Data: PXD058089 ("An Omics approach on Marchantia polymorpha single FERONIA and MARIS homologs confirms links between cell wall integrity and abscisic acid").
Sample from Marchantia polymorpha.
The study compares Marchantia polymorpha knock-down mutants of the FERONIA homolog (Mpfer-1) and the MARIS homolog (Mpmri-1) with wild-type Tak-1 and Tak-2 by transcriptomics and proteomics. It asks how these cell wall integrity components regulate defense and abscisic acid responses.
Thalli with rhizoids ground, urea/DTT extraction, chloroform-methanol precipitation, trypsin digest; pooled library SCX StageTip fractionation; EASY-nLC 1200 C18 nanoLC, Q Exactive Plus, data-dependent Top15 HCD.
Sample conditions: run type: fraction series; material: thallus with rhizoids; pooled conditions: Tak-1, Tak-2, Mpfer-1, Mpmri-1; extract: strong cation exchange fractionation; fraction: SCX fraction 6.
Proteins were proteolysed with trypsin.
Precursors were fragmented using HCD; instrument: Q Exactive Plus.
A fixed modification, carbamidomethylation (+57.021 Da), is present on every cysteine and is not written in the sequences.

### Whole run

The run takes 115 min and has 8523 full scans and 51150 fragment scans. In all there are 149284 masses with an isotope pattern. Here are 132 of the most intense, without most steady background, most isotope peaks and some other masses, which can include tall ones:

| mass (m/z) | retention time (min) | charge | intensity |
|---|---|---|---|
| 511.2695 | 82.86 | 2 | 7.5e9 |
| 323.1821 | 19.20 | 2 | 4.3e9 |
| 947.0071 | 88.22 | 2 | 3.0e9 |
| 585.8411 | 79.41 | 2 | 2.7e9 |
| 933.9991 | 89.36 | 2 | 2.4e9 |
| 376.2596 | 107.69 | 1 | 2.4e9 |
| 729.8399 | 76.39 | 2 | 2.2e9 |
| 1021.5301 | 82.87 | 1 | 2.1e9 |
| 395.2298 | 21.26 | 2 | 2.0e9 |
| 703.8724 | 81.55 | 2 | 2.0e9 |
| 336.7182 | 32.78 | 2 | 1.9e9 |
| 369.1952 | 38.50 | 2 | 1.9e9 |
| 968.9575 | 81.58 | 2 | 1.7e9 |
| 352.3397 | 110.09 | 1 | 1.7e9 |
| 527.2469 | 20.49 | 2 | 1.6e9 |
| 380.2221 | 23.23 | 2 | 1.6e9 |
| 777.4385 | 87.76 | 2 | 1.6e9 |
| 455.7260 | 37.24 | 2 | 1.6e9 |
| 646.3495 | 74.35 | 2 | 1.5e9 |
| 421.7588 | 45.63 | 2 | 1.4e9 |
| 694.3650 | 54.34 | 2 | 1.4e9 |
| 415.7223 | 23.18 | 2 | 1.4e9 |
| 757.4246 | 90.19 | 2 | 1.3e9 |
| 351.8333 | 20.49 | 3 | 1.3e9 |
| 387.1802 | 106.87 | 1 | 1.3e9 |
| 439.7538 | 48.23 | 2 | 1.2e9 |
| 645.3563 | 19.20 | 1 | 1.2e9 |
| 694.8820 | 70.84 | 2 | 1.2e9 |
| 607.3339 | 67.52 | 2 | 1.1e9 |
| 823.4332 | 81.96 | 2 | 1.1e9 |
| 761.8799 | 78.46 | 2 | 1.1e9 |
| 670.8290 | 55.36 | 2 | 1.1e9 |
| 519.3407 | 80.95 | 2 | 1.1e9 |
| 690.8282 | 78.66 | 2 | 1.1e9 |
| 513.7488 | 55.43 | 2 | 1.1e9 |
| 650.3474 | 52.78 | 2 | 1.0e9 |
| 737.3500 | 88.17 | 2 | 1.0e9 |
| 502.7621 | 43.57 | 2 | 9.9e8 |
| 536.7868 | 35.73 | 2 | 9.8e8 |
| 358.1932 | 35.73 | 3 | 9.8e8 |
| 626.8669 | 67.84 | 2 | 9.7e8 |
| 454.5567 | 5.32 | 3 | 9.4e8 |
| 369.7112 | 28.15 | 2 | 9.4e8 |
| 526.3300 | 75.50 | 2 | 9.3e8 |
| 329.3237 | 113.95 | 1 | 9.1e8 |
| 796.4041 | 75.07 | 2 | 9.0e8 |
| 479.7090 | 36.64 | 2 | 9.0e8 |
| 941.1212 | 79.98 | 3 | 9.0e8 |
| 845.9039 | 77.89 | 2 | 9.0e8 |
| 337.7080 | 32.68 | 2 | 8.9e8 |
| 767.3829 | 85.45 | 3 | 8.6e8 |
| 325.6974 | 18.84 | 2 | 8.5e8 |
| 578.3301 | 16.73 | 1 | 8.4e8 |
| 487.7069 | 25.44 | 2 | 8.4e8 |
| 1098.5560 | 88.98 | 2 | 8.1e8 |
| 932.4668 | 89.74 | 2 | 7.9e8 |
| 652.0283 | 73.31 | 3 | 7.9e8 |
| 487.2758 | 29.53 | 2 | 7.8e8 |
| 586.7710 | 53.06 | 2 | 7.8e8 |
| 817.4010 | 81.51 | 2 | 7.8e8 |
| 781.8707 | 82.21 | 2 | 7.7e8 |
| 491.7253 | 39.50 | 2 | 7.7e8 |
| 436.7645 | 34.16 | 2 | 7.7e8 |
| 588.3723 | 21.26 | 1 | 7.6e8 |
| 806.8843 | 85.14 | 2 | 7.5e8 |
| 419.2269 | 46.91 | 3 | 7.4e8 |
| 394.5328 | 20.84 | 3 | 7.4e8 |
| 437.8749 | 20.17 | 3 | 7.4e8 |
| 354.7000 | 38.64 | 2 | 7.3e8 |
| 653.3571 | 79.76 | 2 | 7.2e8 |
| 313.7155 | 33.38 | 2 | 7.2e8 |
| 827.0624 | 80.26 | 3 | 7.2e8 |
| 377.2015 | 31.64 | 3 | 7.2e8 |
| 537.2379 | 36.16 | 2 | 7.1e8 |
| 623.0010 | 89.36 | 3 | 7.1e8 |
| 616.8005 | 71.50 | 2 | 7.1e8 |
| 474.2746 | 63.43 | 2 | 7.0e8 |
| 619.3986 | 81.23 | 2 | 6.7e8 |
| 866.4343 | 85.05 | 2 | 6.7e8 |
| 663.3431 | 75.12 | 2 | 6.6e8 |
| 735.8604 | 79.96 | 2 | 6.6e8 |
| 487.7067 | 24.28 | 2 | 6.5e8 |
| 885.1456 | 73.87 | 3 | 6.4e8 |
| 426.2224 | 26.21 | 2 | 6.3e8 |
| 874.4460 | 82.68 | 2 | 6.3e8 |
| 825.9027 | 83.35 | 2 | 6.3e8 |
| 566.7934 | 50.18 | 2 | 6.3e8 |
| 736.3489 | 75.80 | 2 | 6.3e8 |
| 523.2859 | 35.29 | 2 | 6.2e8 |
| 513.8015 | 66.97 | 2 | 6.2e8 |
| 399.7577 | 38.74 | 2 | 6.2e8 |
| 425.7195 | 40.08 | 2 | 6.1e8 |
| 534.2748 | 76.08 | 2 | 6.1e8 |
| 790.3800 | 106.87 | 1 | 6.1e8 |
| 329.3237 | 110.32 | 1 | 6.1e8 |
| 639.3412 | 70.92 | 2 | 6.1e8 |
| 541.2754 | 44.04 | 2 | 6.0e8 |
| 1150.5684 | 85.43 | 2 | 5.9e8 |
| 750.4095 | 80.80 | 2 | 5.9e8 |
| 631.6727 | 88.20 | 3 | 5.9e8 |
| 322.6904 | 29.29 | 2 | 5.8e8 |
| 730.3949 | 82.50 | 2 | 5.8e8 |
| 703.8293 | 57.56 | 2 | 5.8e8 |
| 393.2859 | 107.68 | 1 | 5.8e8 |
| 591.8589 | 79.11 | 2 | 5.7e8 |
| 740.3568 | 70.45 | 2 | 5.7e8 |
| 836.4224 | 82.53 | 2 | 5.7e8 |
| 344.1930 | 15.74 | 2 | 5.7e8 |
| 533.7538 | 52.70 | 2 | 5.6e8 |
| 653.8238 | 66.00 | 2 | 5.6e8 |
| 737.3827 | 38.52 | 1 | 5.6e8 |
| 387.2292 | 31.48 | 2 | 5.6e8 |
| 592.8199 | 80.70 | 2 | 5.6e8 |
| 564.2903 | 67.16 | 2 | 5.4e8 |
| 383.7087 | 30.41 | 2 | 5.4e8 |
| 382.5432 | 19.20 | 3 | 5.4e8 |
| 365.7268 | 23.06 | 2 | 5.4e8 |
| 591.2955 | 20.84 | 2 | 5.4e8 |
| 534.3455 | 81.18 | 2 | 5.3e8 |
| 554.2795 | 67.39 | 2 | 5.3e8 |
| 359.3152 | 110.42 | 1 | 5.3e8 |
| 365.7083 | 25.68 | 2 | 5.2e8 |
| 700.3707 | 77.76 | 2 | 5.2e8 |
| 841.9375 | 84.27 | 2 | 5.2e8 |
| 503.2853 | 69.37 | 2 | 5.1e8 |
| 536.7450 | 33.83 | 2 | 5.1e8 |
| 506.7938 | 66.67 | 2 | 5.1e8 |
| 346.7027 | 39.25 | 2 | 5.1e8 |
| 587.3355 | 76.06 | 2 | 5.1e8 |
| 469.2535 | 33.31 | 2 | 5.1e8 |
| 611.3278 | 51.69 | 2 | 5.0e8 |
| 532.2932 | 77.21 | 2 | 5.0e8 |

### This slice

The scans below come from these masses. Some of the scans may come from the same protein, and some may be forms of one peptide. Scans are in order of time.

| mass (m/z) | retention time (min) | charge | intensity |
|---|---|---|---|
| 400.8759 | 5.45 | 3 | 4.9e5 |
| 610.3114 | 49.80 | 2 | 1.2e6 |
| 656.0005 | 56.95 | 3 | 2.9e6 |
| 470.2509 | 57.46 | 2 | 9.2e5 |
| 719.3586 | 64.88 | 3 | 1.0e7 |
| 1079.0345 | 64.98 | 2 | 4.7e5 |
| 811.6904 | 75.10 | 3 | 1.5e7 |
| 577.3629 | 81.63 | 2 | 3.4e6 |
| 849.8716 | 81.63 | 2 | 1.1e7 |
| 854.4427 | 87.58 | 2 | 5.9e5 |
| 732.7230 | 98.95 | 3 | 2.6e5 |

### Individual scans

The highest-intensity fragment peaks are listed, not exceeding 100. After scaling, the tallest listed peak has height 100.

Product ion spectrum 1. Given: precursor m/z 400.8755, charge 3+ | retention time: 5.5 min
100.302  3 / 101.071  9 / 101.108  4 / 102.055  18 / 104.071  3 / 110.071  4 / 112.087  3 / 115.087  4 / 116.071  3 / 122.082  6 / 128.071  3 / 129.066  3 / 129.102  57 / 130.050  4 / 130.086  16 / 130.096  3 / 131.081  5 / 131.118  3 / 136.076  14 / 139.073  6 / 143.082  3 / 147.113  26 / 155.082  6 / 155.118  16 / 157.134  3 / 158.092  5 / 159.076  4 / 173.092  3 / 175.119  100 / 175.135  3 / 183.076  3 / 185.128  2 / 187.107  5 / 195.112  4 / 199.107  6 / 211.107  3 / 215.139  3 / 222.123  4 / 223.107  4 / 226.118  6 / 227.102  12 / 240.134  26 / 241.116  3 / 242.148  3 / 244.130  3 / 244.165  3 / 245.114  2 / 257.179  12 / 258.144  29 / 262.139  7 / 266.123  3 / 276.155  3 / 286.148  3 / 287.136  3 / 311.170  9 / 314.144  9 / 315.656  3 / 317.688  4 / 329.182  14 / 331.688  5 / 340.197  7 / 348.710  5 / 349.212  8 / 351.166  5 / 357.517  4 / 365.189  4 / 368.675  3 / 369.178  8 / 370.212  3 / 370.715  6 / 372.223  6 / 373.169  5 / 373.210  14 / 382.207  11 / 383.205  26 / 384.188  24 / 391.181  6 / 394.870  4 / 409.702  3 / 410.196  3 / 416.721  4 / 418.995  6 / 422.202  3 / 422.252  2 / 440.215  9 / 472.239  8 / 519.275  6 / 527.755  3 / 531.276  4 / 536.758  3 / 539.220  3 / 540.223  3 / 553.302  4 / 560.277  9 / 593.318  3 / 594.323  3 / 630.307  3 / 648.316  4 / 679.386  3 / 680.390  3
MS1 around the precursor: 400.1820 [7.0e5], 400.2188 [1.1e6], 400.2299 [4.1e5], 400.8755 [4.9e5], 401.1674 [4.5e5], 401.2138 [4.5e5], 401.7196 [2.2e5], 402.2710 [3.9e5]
Marked peaks: 147.113 [y1]; 276.155 [y2]; 373.210 [y3]; 187.107 [y3^2]; 630.307 [y5]; 315.656 [y5^2]; 365.189 [y6^2]; 472.239 [b4]; 527.755 [b9^2]; 129.102 [y1-18]; 130.086 [y1-17]; 258.144 [y2-18]; 211.107 [b2-18]; 553.302 [b5-18]; 394.870 [precursor-18^3]; 101.071 [imm(Q)]; 101.108 [imm(K)]; 102.055 [imm(E)]
Sequences that fit: {"LDDKVEQPEK": "45%", "another sequence or form": "55%"}
From: HTH CENPB-type domain-containing protein (AXG93_854s1070, A0A176VG29), if the peptide is right

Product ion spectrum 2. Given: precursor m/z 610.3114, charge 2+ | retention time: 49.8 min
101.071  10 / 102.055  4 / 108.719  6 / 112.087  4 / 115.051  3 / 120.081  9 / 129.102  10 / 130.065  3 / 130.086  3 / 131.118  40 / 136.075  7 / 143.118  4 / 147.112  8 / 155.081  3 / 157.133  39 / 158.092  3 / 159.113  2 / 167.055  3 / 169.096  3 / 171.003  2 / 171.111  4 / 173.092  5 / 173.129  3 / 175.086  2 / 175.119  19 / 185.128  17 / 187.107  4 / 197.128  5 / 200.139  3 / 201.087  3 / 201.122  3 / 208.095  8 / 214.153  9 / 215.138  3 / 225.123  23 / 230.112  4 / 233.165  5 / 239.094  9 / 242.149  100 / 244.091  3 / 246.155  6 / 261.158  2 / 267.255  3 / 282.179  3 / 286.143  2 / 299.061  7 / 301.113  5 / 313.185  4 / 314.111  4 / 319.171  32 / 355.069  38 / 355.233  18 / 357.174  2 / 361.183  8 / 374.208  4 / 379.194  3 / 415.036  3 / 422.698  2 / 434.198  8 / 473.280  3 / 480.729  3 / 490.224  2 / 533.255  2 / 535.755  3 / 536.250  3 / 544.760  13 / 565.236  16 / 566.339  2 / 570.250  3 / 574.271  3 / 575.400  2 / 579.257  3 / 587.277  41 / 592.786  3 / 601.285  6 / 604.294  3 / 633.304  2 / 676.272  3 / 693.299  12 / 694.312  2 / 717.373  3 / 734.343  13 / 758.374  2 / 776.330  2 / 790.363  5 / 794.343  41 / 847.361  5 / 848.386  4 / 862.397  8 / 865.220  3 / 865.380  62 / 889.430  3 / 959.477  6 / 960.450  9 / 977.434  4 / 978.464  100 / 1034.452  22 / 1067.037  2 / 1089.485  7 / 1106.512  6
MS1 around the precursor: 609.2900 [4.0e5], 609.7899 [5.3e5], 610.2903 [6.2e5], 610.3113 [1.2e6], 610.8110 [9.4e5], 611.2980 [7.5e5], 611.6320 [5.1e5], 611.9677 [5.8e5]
Marked peaks: 175.119 [y1]; 319.171 [y3]; 434.198 [y4]; 565.236 [y5]; 693.299 [y6]; 794.343 [y7]; 865.380 [y8]; 978.464 [y9]; 242.149 [b2]; 355.233 [b3]; 158.092 [y1-17]; 676.272 [y6-17]; 776.330 [y7-18]; 960.450 [y9-18]; 480.729 [y9-18^2]; 544.760 [y10-18^2]; 225.123 [b2-17]; 214.153 [a2]; 155.081 [internal AT-18]; 157.133 [internal LA-28]; 173.092 [internal AT]; 185.128 [internal LA]; 230.112 [internal TQ]; 313.185 [internal QLA]; 101.071 [imm(Q)]; 112.087 [imm(R-17)]
Sequences that fit: {"LQLATQMDGSR": "99%"}
From: CBS domain-containing protein (Mp_7g16670, A0AAF6C0F8)

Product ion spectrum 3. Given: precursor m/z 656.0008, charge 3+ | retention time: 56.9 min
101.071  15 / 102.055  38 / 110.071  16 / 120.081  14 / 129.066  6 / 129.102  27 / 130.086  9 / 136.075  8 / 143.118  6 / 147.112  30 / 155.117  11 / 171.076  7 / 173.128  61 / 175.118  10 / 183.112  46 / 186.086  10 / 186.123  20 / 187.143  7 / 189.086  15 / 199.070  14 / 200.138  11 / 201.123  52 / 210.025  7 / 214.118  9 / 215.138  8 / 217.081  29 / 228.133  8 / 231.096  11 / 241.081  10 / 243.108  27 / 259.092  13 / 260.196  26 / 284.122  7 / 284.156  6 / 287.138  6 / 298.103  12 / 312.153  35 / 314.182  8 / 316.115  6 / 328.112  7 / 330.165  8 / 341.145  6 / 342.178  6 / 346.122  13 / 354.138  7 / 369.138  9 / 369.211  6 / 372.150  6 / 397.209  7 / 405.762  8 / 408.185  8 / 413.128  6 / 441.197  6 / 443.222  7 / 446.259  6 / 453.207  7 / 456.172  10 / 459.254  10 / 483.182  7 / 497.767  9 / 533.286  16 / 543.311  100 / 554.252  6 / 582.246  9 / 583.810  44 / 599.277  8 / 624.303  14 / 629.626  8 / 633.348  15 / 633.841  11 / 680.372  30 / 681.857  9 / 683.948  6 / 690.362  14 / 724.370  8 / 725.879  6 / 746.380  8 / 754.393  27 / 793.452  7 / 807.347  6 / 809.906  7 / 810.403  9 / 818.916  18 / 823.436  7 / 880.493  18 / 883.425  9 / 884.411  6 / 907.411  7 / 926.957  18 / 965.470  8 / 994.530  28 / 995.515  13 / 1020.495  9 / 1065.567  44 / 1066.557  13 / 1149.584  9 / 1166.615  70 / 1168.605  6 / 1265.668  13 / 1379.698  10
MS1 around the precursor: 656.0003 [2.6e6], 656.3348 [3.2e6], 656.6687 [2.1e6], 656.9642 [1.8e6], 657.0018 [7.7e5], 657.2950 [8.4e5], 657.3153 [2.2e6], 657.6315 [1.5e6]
Marked peaks: 147.112 [y1]; 260.196 [y2]; 446.259 [y4]; 543.311 [y5]; 680.372 [y6]; 793.452 [y7]; 880.493 [y8]; 994.530 [y9]; 497.767 [y9^2]; 1065.567 [y10]; 533.286 [y10^2]; 1166.615 [y11]; 583.810 [y11^2]; 1265.668 [y12]; 633.348 [y12^2]; 690.362 [y13^2]; 725.879 [y14^2]; 754.393 [y15^2]; 818.916 [y16^2]; 883.425 [y17^2]; 926.957 [y18^2]; 201.123 [b2]; 330.165 [b3]; 129.102 [y1-18]; 130.086 [y1-17]; 1149.584 [y11-17]; 681.857 [y13-17^2]; 809.906 [y16-18^2]; 810.403 [y16-17^2]; 183.112 [b2-18]; 312.153 [b3-18]; 441.197 [b4-18]; 173.128 [a2]; 101.071 [internal GA-28]; 129.066 [internal GA]; 186.086 [internal AN]; 186.123 [internal NV-28]; 189.086 [internal SE-28]; 199.070 [internal SE-18]; 214.118 [internal NV]; 217.081 [internal SE]; 231.096 [internal EE-28]; 241.081 [internal EE-18]; 243.108 [internal GAN]; 259.092 [internal EE]; 284.122 [internal PGE]; 298.103 [internal EEG-18]; 316.115 [internal EEG]; 328.112 [internal SEE-18]; 342.178 [internal GANV]; 346.122 [internal SEE]; 372.150 [internal EGAN]; 397.209 [internal PGEI]; 102.055 [imm(E)]; 110.071 [imm(H)]
Sequences that fit: {"LSEEGANVTANSLHPGEIK": "99%"}
From: Uncharacterized protein (AXG93_230s1050, A0A176WPY4)

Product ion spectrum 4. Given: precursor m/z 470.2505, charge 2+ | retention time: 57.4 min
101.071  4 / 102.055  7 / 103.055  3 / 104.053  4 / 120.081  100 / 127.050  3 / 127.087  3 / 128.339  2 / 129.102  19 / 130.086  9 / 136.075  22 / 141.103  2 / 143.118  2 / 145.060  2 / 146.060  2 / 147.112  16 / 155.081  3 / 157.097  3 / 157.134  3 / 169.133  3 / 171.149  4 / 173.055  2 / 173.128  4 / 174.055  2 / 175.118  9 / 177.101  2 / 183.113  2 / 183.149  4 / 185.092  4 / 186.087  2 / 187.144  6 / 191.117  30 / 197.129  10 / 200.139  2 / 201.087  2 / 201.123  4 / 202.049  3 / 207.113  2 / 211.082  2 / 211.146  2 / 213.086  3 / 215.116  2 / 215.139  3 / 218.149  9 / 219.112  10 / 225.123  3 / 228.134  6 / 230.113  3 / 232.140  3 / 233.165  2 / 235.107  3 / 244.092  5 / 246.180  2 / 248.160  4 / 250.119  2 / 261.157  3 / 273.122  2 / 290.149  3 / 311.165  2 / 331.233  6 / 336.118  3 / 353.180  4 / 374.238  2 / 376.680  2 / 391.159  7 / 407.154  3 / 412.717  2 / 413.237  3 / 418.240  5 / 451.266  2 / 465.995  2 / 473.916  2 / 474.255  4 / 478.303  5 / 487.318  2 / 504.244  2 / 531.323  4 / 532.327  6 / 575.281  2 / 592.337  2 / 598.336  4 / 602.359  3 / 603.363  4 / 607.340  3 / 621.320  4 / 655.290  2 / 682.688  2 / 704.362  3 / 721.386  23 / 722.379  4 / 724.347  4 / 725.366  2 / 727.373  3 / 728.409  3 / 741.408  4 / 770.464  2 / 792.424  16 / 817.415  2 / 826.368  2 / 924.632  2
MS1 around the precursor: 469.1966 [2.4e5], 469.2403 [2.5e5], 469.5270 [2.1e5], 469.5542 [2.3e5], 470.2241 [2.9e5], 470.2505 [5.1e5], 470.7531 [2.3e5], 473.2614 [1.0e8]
Marked peaks: 147.112 [y1]; 218.149 [y2]; 331.233 [y3]; 478.303 [y4]; 607.340 [y5]; 721.386 [y6]; 792.424 [y7]; 219.112 [b2]; 129.102 [y1-18]; 130.086 [y1-17]; 200.139 [y2-18]; 201.123 [y2-17]; 704.362 [y6-17]; 191.117 [a2]; 186.087 [internal AN]; 233.165 [internal FL-28]; 244.092 [internal NE]; 261.157 [internal FL]; 391.159 [internal NEF]; 504.244 [internal NEFL]; 102.055 [imm(E)]; 120.081 [imm(F)]
Sequences that fit: {"FANEFLAK": "99%"}
From: Uncharacterized protein (AXG93_230s1050, A0A176WPY4)

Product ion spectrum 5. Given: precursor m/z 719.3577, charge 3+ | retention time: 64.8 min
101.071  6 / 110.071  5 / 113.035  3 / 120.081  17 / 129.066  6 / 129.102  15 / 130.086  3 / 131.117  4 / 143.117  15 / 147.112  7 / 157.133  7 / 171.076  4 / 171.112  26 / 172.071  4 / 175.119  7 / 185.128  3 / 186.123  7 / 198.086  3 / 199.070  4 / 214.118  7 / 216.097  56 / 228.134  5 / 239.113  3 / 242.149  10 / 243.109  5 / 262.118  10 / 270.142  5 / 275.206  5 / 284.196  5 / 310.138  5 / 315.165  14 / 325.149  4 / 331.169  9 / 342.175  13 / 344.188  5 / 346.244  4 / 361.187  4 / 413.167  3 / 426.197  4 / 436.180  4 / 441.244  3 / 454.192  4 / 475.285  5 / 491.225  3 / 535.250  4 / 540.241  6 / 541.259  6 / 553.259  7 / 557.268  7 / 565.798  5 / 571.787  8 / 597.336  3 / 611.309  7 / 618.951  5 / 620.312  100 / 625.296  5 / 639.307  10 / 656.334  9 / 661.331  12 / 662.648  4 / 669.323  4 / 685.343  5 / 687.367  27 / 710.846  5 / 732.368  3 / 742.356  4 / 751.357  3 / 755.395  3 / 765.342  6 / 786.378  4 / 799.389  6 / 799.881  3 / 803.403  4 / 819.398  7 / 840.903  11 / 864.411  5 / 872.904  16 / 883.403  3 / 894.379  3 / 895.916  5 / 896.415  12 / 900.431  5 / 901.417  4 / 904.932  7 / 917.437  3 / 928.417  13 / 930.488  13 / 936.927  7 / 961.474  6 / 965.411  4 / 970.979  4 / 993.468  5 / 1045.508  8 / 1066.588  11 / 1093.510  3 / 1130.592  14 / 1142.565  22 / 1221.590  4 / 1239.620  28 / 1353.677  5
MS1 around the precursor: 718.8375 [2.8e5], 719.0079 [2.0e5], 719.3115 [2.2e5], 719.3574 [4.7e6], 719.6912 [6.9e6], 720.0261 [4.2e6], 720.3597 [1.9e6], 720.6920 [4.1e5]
Marked peaks: 147.112 [y1]; 275.206 [y2]; 346.244 [y3]; 475.285 [y4]; 687.367 [y6]; 344.188 [y6^2]; 930.488 [y9]; 1045.508 [y10]; 1142.565 [y11]; 571.787 [y11^2]; 1239.620 [y12]; 620.312 [y12^2]; 970.979 [y18^2]; 216.097 [b2]; 315.165 [b3]; 557.268 [b5]; 656.334 [b6]; 803.403 [b7]; 917.437 [b8]; 129.102 [y1-18]; 130.086 [y1-17]; 611.309 [y12-18^2]; 742.356 [y14-17^2]; 198.086 [b2-18]; 199.070 [b2-17]; 426.197 [b4-17]; 540.241 [b5-17]; 639.307 [b6-17]; 786.378 [b7-17]; 186.123 [internal NV-28]; 214.118 [internal NV]; 228.134 [internal VQ]; 243.109 [internal QN]; 262.118 [internal FN]; 310.138 [internal PPD]; 342.175 [internal NVQ]; 361.187 [internal NVF]; 413.167 [internal PDEA]; 441.244 [internal VQNV]; 454.192 [internal PPDGS]; 541.259 [internal PDEAK]; 553.259 [internal PPDGSV]; 101.071 [imm(Q)]; 120.081 [imm(F)]
Sequences that fit: {"TNVQNVFNPPDGSVPDEAKK": "99%"}
From: GDSL esterase/lipase (AXG93_3891s1080, A0A176WNF7)

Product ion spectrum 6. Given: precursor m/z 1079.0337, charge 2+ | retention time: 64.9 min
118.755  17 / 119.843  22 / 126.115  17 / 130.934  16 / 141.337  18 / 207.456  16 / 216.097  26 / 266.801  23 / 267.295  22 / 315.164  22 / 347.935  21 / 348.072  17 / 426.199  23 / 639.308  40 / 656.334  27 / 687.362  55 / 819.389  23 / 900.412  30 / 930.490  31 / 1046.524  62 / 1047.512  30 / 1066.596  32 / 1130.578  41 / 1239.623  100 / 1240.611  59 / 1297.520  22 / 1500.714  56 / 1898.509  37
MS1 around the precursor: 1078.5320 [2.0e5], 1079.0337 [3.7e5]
Marked peaks: 687.362 [y6]; 930.490 [y9]; 1239.623 [y12]; 1500.714 [y14]; 216.097 [b2]; 315.164 [b3]; 656.334 [b6]; 426.199 [b4-17]; 639.308 [b6-17]; 900.412 [b8-17]
Sequences that fit: {"TNVQNVFNPPDGSVPDEAKK picked at isotope +1": "90%"}
From: GDSL esterase/lipase (AXG93_3891s1080, A0A176WNF7)

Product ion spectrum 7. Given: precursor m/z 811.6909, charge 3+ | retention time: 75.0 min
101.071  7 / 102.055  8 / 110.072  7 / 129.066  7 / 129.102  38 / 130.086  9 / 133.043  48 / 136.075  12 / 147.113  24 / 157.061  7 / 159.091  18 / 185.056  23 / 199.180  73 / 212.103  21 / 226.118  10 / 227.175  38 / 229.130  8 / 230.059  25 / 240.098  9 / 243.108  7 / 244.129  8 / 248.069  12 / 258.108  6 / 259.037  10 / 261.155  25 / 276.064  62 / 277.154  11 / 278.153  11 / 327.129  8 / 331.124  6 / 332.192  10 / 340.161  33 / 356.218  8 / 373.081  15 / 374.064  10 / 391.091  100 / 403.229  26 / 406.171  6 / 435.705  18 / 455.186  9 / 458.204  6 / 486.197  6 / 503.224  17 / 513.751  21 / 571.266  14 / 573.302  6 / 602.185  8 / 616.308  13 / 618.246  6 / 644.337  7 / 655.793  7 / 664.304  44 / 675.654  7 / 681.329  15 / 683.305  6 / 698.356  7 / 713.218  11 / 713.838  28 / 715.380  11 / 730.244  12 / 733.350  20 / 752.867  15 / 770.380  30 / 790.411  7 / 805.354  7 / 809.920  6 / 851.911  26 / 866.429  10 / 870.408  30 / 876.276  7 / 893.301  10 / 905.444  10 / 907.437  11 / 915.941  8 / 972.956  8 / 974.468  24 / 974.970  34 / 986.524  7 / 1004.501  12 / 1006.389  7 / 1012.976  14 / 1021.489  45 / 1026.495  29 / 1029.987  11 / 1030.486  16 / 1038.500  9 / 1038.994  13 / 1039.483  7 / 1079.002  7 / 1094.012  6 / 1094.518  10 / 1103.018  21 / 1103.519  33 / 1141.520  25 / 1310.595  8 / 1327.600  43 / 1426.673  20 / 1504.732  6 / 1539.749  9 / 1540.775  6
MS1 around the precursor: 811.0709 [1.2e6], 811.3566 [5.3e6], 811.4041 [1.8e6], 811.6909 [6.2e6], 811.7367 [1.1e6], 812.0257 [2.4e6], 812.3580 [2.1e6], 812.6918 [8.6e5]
Marked peaks: 147.113 [y1]; 261.155 [y2]; 332.192 [y3]; 403.229 [y4]; 733.350 [y7]; 870.408 [y8]; 435.705 [y8^2]; 1026.495 [y10]; 513.751 [y10^2]; 1141.520 [y11]; 571.266 [y11^2]; 1327.600 [y12]; 664.304 [y12^2]; 1426.673 [y13]; 713.838 [y13^2]; 1539.749 [y14]; 770.380 [y14^2]; 851.911 [y15^2]; 915.941 [y16^2]; 972.956 [y17^2]; 1021.489 [y18^2]; 681.329 [y18^3]; 1079.002 [y19^2]; 276.064 [b2]; 391.091 [b3]; 602.185 [b5]; 730.244 [b6]; 893.301 [b7]; 1006.389 [b8]; 129.102 [y1-18]; 130.086 [y1-17]; 244.129 [y2-17]; 655.793 [y12-17^2]; 1012.976 [y18-17^2]; 373.081 [b3-18]; 713.218 [b6-17]; 876.276 [b7-17]; 133.043 [a1]; 248.069 [a2]; 805.354 [precursor-18^3]; 212.103 [internal PN]; 243.108 [internal NQ]; 258.108 [internal DAA]; 277.154 [internal YL]; 327.129 [internal DPN]; 331.124 [internal NTD]; 340.161 [internal PNQ]; 406.171 [internal NQY]; 455.186 [internal DPNQ]; 458.204 [internal VWDG]; 503.224 [internal PNQY]; 616.308 [internal PNQYL]; 715.380 [internal PNQYLV]; 101.071 [imm(Q)]; 110.072 [imm(H)]; 136.075 [imm(Y)]; 159.091 [imm(W)]
Sequences that fit: {"CDDPNQYLVWDGVHNTDAANK picked at isotope +1": "99%"}
From: GDSL esterase/lipase (AXG93_3891s1080, A0A176WNF7)

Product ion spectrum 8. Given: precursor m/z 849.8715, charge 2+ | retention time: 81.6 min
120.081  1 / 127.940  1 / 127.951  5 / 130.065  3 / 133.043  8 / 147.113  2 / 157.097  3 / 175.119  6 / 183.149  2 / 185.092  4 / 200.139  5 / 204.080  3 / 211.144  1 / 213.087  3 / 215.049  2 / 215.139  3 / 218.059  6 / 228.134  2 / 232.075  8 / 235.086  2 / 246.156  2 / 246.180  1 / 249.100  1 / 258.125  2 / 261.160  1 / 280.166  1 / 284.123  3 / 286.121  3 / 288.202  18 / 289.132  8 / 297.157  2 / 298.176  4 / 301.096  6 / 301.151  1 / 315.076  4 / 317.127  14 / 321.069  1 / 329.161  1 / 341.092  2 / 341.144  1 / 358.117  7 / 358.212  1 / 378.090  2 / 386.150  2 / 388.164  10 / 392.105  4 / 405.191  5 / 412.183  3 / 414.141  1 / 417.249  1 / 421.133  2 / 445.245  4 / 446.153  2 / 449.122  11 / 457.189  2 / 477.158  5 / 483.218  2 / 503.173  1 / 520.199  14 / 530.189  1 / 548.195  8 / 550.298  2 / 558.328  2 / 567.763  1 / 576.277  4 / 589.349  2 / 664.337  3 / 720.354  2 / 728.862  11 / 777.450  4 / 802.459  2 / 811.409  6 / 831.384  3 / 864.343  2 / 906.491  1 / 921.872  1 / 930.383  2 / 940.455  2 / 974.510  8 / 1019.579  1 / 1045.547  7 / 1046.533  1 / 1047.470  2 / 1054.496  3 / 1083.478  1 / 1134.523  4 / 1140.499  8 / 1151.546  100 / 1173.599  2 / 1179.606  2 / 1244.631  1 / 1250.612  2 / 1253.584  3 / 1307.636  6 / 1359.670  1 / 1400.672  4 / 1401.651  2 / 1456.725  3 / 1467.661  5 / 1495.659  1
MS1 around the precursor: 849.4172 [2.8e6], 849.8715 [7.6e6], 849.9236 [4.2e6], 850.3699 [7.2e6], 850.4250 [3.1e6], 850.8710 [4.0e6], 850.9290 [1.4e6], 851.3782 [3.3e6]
Marked peaks: 175.119 [y1]; 288.202 [y2]; 550.298 [y4]; 664.337 [y5]; 811.409 [y6]; 940.455 [y7]; 1054.496 [y8]; 1151.546 [y9]; 576.277 [y9^2]; 1250.612 [y10]; 1307.636 [y11]; 1467.661 [y12]; 232.075 [b2]; 392.105 [b3]; 449.122 [b4]; 548.195 [b5]; 1134.523 [y9-17]; 567.763 [y9-17^2]; 530.189 [b5-18]; 204.080 [a2]; 421.133 [a4]; 520.199 [a5]; 157.097 [internal GV]; 218.059 [internal CG]; 317.127 [internal CGV]; 321.069 [internal CC]; 341.144 [internal PNE]; 378.090 [internal CCG]; 477.158 [internal CCGV]; 120.081 [imm(F)]; 133.043 [imm(C(cam))]
Sequences that fit: {"ACCGVPNEFNFDLR": "99%"}
From: GDSL esterase/lipase (AXG93_3891s1080, A0A176WNF7)
Another precursor seems to contribute: ELPDAQAGDNVGMLLR/2 at m/z 849.93, with 589.349 [y5]; 802.459 [y7]; 974.510 [y9]; 1045.547 [y10]; 1173.599 [y11]; 1359.670 [y13]; 1456.725 [y14]

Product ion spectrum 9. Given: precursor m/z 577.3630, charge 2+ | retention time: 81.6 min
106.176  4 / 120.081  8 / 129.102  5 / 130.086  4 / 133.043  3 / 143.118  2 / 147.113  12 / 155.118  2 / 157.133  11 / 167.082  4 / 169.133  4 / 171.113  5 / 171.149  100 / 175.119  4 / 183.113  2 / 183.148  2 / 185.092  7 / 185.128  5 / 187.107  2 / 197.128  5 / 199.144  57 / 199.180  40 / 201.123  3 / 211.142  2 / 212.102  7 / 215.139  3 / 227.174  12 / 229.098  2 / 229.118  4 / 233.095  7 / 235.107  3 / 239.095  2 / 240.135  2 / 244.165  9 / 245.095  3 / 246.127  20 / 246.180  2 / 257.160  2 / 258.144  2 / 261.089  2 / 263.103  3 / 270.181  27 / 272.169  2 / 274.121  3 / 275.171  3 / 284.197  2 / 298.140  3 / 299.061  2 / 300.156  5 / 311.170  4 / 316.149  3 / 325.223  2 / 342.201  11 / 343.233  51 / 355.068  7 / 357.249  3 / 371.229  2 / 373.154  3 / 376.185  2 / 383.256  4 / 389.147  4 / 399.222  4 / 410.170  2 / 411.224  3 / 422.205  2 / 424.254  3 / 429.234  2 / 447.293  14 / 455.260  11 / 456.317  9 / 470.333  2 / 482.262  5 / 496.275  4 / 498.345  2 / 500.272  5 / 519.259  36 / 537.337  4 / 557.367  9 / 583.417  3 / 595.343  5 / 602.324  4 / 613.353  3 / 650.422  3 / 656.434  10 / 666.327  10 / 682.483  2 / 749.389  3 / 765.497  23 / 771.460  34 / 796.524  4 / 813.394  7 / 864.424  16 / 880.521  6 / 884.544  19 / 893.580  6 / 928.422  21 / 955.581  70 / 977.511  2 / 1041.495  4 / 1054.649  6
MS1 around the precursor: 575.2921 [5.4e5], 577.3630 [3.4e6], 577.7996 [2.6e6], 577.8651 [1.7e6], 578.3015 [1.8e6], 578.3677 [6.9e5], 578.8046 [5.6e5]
Marked peaks: 147.113 [y1]; 246.180 [y2]; 343.233 [y3]; 456.317 [y4]; 557.367 [y5]; 656.434 [y6]; 771.460 [y7]; 884.544 [y8]; 955.581 [y9]; 1054.649 [y10]; 199.144 [b2]; 270.181 [b3]; 129.102 [y1-18]; 130.086 [y1-17]; 325.223 [y3-18]; 171.149 [a2]; 143.118 [internal VA-28]; 157.133 [internal AL-28]; 169.133 [internal PV-28]; 171.113 [internal VA]; 183.113 [internal VT-18]; 183.148 [internal LP-28]; 185.128 [internal AL]; 197.128 [internal PV]; 201.123 [internal VT]; 211.142 [internal LP]; 215.139 [internal TL]; 229.118 [internal LD]; 284.197 [internal VAL]; 298.140 [internal DVT-18]; 300.156 [internal ALD]; 316.149 [internal DVT]; 399.222 [internal VALD]; 429.234 [internal LDVT]
Sequences that fit: {"VVALDVTLPVK": "99%"}
From: CBS domain-containing protein (Mp_7g16670, A0AAF6C0F8)
Another precursor seems to contribute: EMPNVLILPK/2 at m/z 577.34, with 244.165 [y2]; 261.089 [b2]; 357.249 [y3]; 470.333 [y4]; 583.417 [y5]; 682.483 [y6]; 796.524 [y7]; 893.580 [y8]

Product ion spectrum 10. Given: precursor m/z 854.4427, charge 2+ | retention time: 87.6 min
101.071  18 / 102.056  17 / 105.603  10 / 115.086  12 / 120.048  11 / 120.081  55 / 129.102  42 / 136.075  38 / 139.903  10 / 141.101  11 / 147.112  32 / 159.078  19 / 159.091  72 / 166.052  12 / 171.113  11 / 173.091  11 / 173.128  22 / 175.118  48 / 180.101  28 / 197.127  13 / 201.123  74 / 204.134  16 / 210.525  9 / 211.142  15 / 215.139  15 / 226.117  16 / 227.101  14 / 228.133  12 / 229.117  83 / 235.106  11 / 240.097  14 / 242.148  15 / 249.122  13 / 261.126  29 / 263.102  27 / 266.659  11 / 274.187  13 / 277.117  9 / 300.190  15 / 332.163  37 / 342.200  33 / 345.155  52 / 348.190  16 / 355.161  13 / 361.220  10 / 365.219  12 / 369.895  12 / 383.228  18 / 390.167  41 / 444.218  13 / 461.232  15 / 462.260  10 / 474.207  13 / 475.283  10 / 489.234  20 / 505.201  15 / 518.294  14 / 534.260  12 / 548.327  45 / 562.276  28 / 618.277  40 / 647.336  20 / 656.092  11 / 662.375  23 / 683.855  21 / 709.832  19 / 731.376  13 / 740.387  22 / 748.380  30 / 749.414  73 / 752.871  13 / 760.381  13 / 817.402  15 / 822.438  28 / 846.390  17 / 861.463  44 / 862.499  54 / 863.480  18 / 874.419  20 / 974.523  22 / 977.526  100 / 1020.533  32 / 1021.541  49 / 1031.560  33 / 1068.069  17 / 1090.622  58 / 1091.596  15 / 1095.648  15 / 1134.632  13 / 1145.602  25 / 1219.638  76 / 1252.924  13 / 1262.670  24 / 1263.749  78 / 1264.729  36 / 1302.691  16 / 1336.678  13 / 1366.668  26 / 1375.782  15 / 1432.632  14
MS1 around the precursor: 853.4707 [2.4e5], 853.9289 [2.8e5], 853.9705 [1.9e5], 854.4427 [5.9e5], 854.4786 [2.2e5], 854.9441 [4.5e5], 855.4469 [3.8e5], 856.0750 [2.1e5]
Marked peaks: 175.118 [y1]; 274.187 [y2]; 361.220 [y3]; 462.260 [y4]; 662.375 [y6]; 749.414 [y7]; 862.499 [y8]; 977.526 [y9]; 1090.622 [y10]; 1219.638 [y11]; 1366.668 [y12]; 683.855 [y12^2]; 740.387 [y13^2]; 229.117 [b2]; 342.200 [b3]; 489.234 [b4]; 618.277 [b5]; 731.376 [b6]; 846.390 [b7]; 1302.691 [y12-64]; 201.123 [a2]; 822.438 [precursor-64^2]; 390.167 [internal EIM(+15.99)]; 102.056 [imm(E)]
Sequences that fit: {"VEIM(+15.99)ELDLSSLTSVR": "99%"}
From: Uncharacterized protein (AXG93_230s1050, A0A176WPY4)

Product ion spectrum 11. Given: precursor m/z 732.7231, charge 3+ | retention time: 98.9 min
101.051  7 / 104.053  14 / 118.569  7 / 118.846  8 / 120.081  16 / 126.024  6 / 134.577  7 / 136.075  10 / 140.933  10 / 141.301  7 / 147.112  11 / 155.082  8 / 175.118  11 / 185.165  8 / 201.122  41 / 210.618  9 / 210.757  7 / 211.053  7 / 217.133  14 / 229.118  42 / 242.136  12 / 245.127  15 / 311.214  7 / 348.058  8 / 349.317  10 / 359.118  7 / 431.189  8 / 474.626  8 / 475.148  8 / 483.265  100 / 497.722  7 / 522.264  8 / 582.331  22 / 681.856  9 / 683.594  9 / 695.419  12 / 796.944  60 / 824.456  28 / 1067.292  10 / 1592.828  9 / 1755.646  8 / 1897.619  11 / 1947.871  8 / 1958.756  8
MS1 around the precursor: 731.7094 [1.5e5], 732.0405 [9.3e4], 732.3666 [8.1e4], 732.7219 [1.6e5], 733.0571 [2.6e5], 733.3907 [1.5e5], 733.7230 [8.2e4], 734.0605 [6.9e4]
Marked peaks: 175.118 [y1]; 483.265 [y4]; 242.136 [y4^2]; 582.331 [y5]; 695.419 [y6]; 824.456 [y7]; 796.944 [y14^2]; 229.118 [b2]; 201.122 [a2]; 155.082 [internal PG]; 217.133 [internal PF-28]; 245.127 [internal PF]; 104.053 [imm(M)]; 120.081 [imm(F)]; 136.075 [imm(Y)]
Sequences that fit: {"DLMPFPPGYQLLELVPPNR": "90%"}
From: Uncharacterized protein (AXG93_4773s1540, A0A176WIY0)

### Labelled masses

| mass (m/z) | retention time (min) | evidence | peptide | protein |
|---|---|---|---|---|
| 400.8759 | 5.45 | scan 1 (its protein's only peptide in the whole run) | LDDKVEQPEK (only a guess) | HTH CENPB-type domain-containing protein (A0A176VG29), if the peptide is right (rests on one peptide) |
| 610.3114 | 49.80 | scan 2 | LQLATQMDGSR | CBS domain-containing protein (A0AAF6C0F8) |
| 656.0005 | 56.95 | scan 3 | LSEEGANVTANSLHPGEIK | Uncharacterized protein (A0A176WPY4) |
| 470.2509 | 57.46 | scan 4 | FANEFLAK | Uncharacterized protein (A0A176WPY4) |
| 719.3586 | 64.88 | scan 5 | TNVQNVFNPPDGSVPDEAKK | GDSL esterase/lipase (A0A176WNF7) |
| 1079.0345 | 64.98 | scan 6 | TNVQNVFNPPDGSVPDEAKK picked at isotope +1 | GDSL esterase/lipase (A0A176WNF7) |
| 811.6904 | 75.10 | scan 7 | CDDPNQYLVWDGVHNTDAANK picked at isotope +1 | GDSL esterase/lipase (A0A176WNF7) |
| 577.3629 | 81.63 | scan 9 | VVALDVTLPVK | CBS domain-containing protein (A0AAF6C0F8) |
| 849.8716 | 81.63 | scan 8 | ACCGVPNEFNFDLR | GDSL esterase/lipase (A0A176WNF7) |
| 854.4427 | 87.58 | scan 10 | VEIM(+15.99)ELDLSSLTSVR | Uncharacterized protein (A0A176WPY4) |
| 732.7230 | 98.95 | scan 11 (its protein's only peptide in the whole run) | DLMPFPPGYQLLELVPPNR | Uncharacterized protein (A0A176WIY0) (rests on one peptide) |

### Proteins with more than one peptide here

- Scans 2 and 9: 2 peptides of CBS domain-containing protein (Mp_7g16670, A0AAF6C0F8). These scans cover residues 194-204 and 269-279 of its 512 residues.
- Scans 3, 4 and 10: 3 peptides of Uncharacterized protein (AXG93_230s1050, A0A176WPY4). These scans cover residues 82-96, 98-105 and 216-234 of its 313 residues.
- Scans 5, 6, 7 and 8: 3 peptides of GDSL esterase/lipase (AXG93_3891s1080, A0A176WNF7). These scans cover residues 136-155, 327-340 and 359-379 of its 407 residues.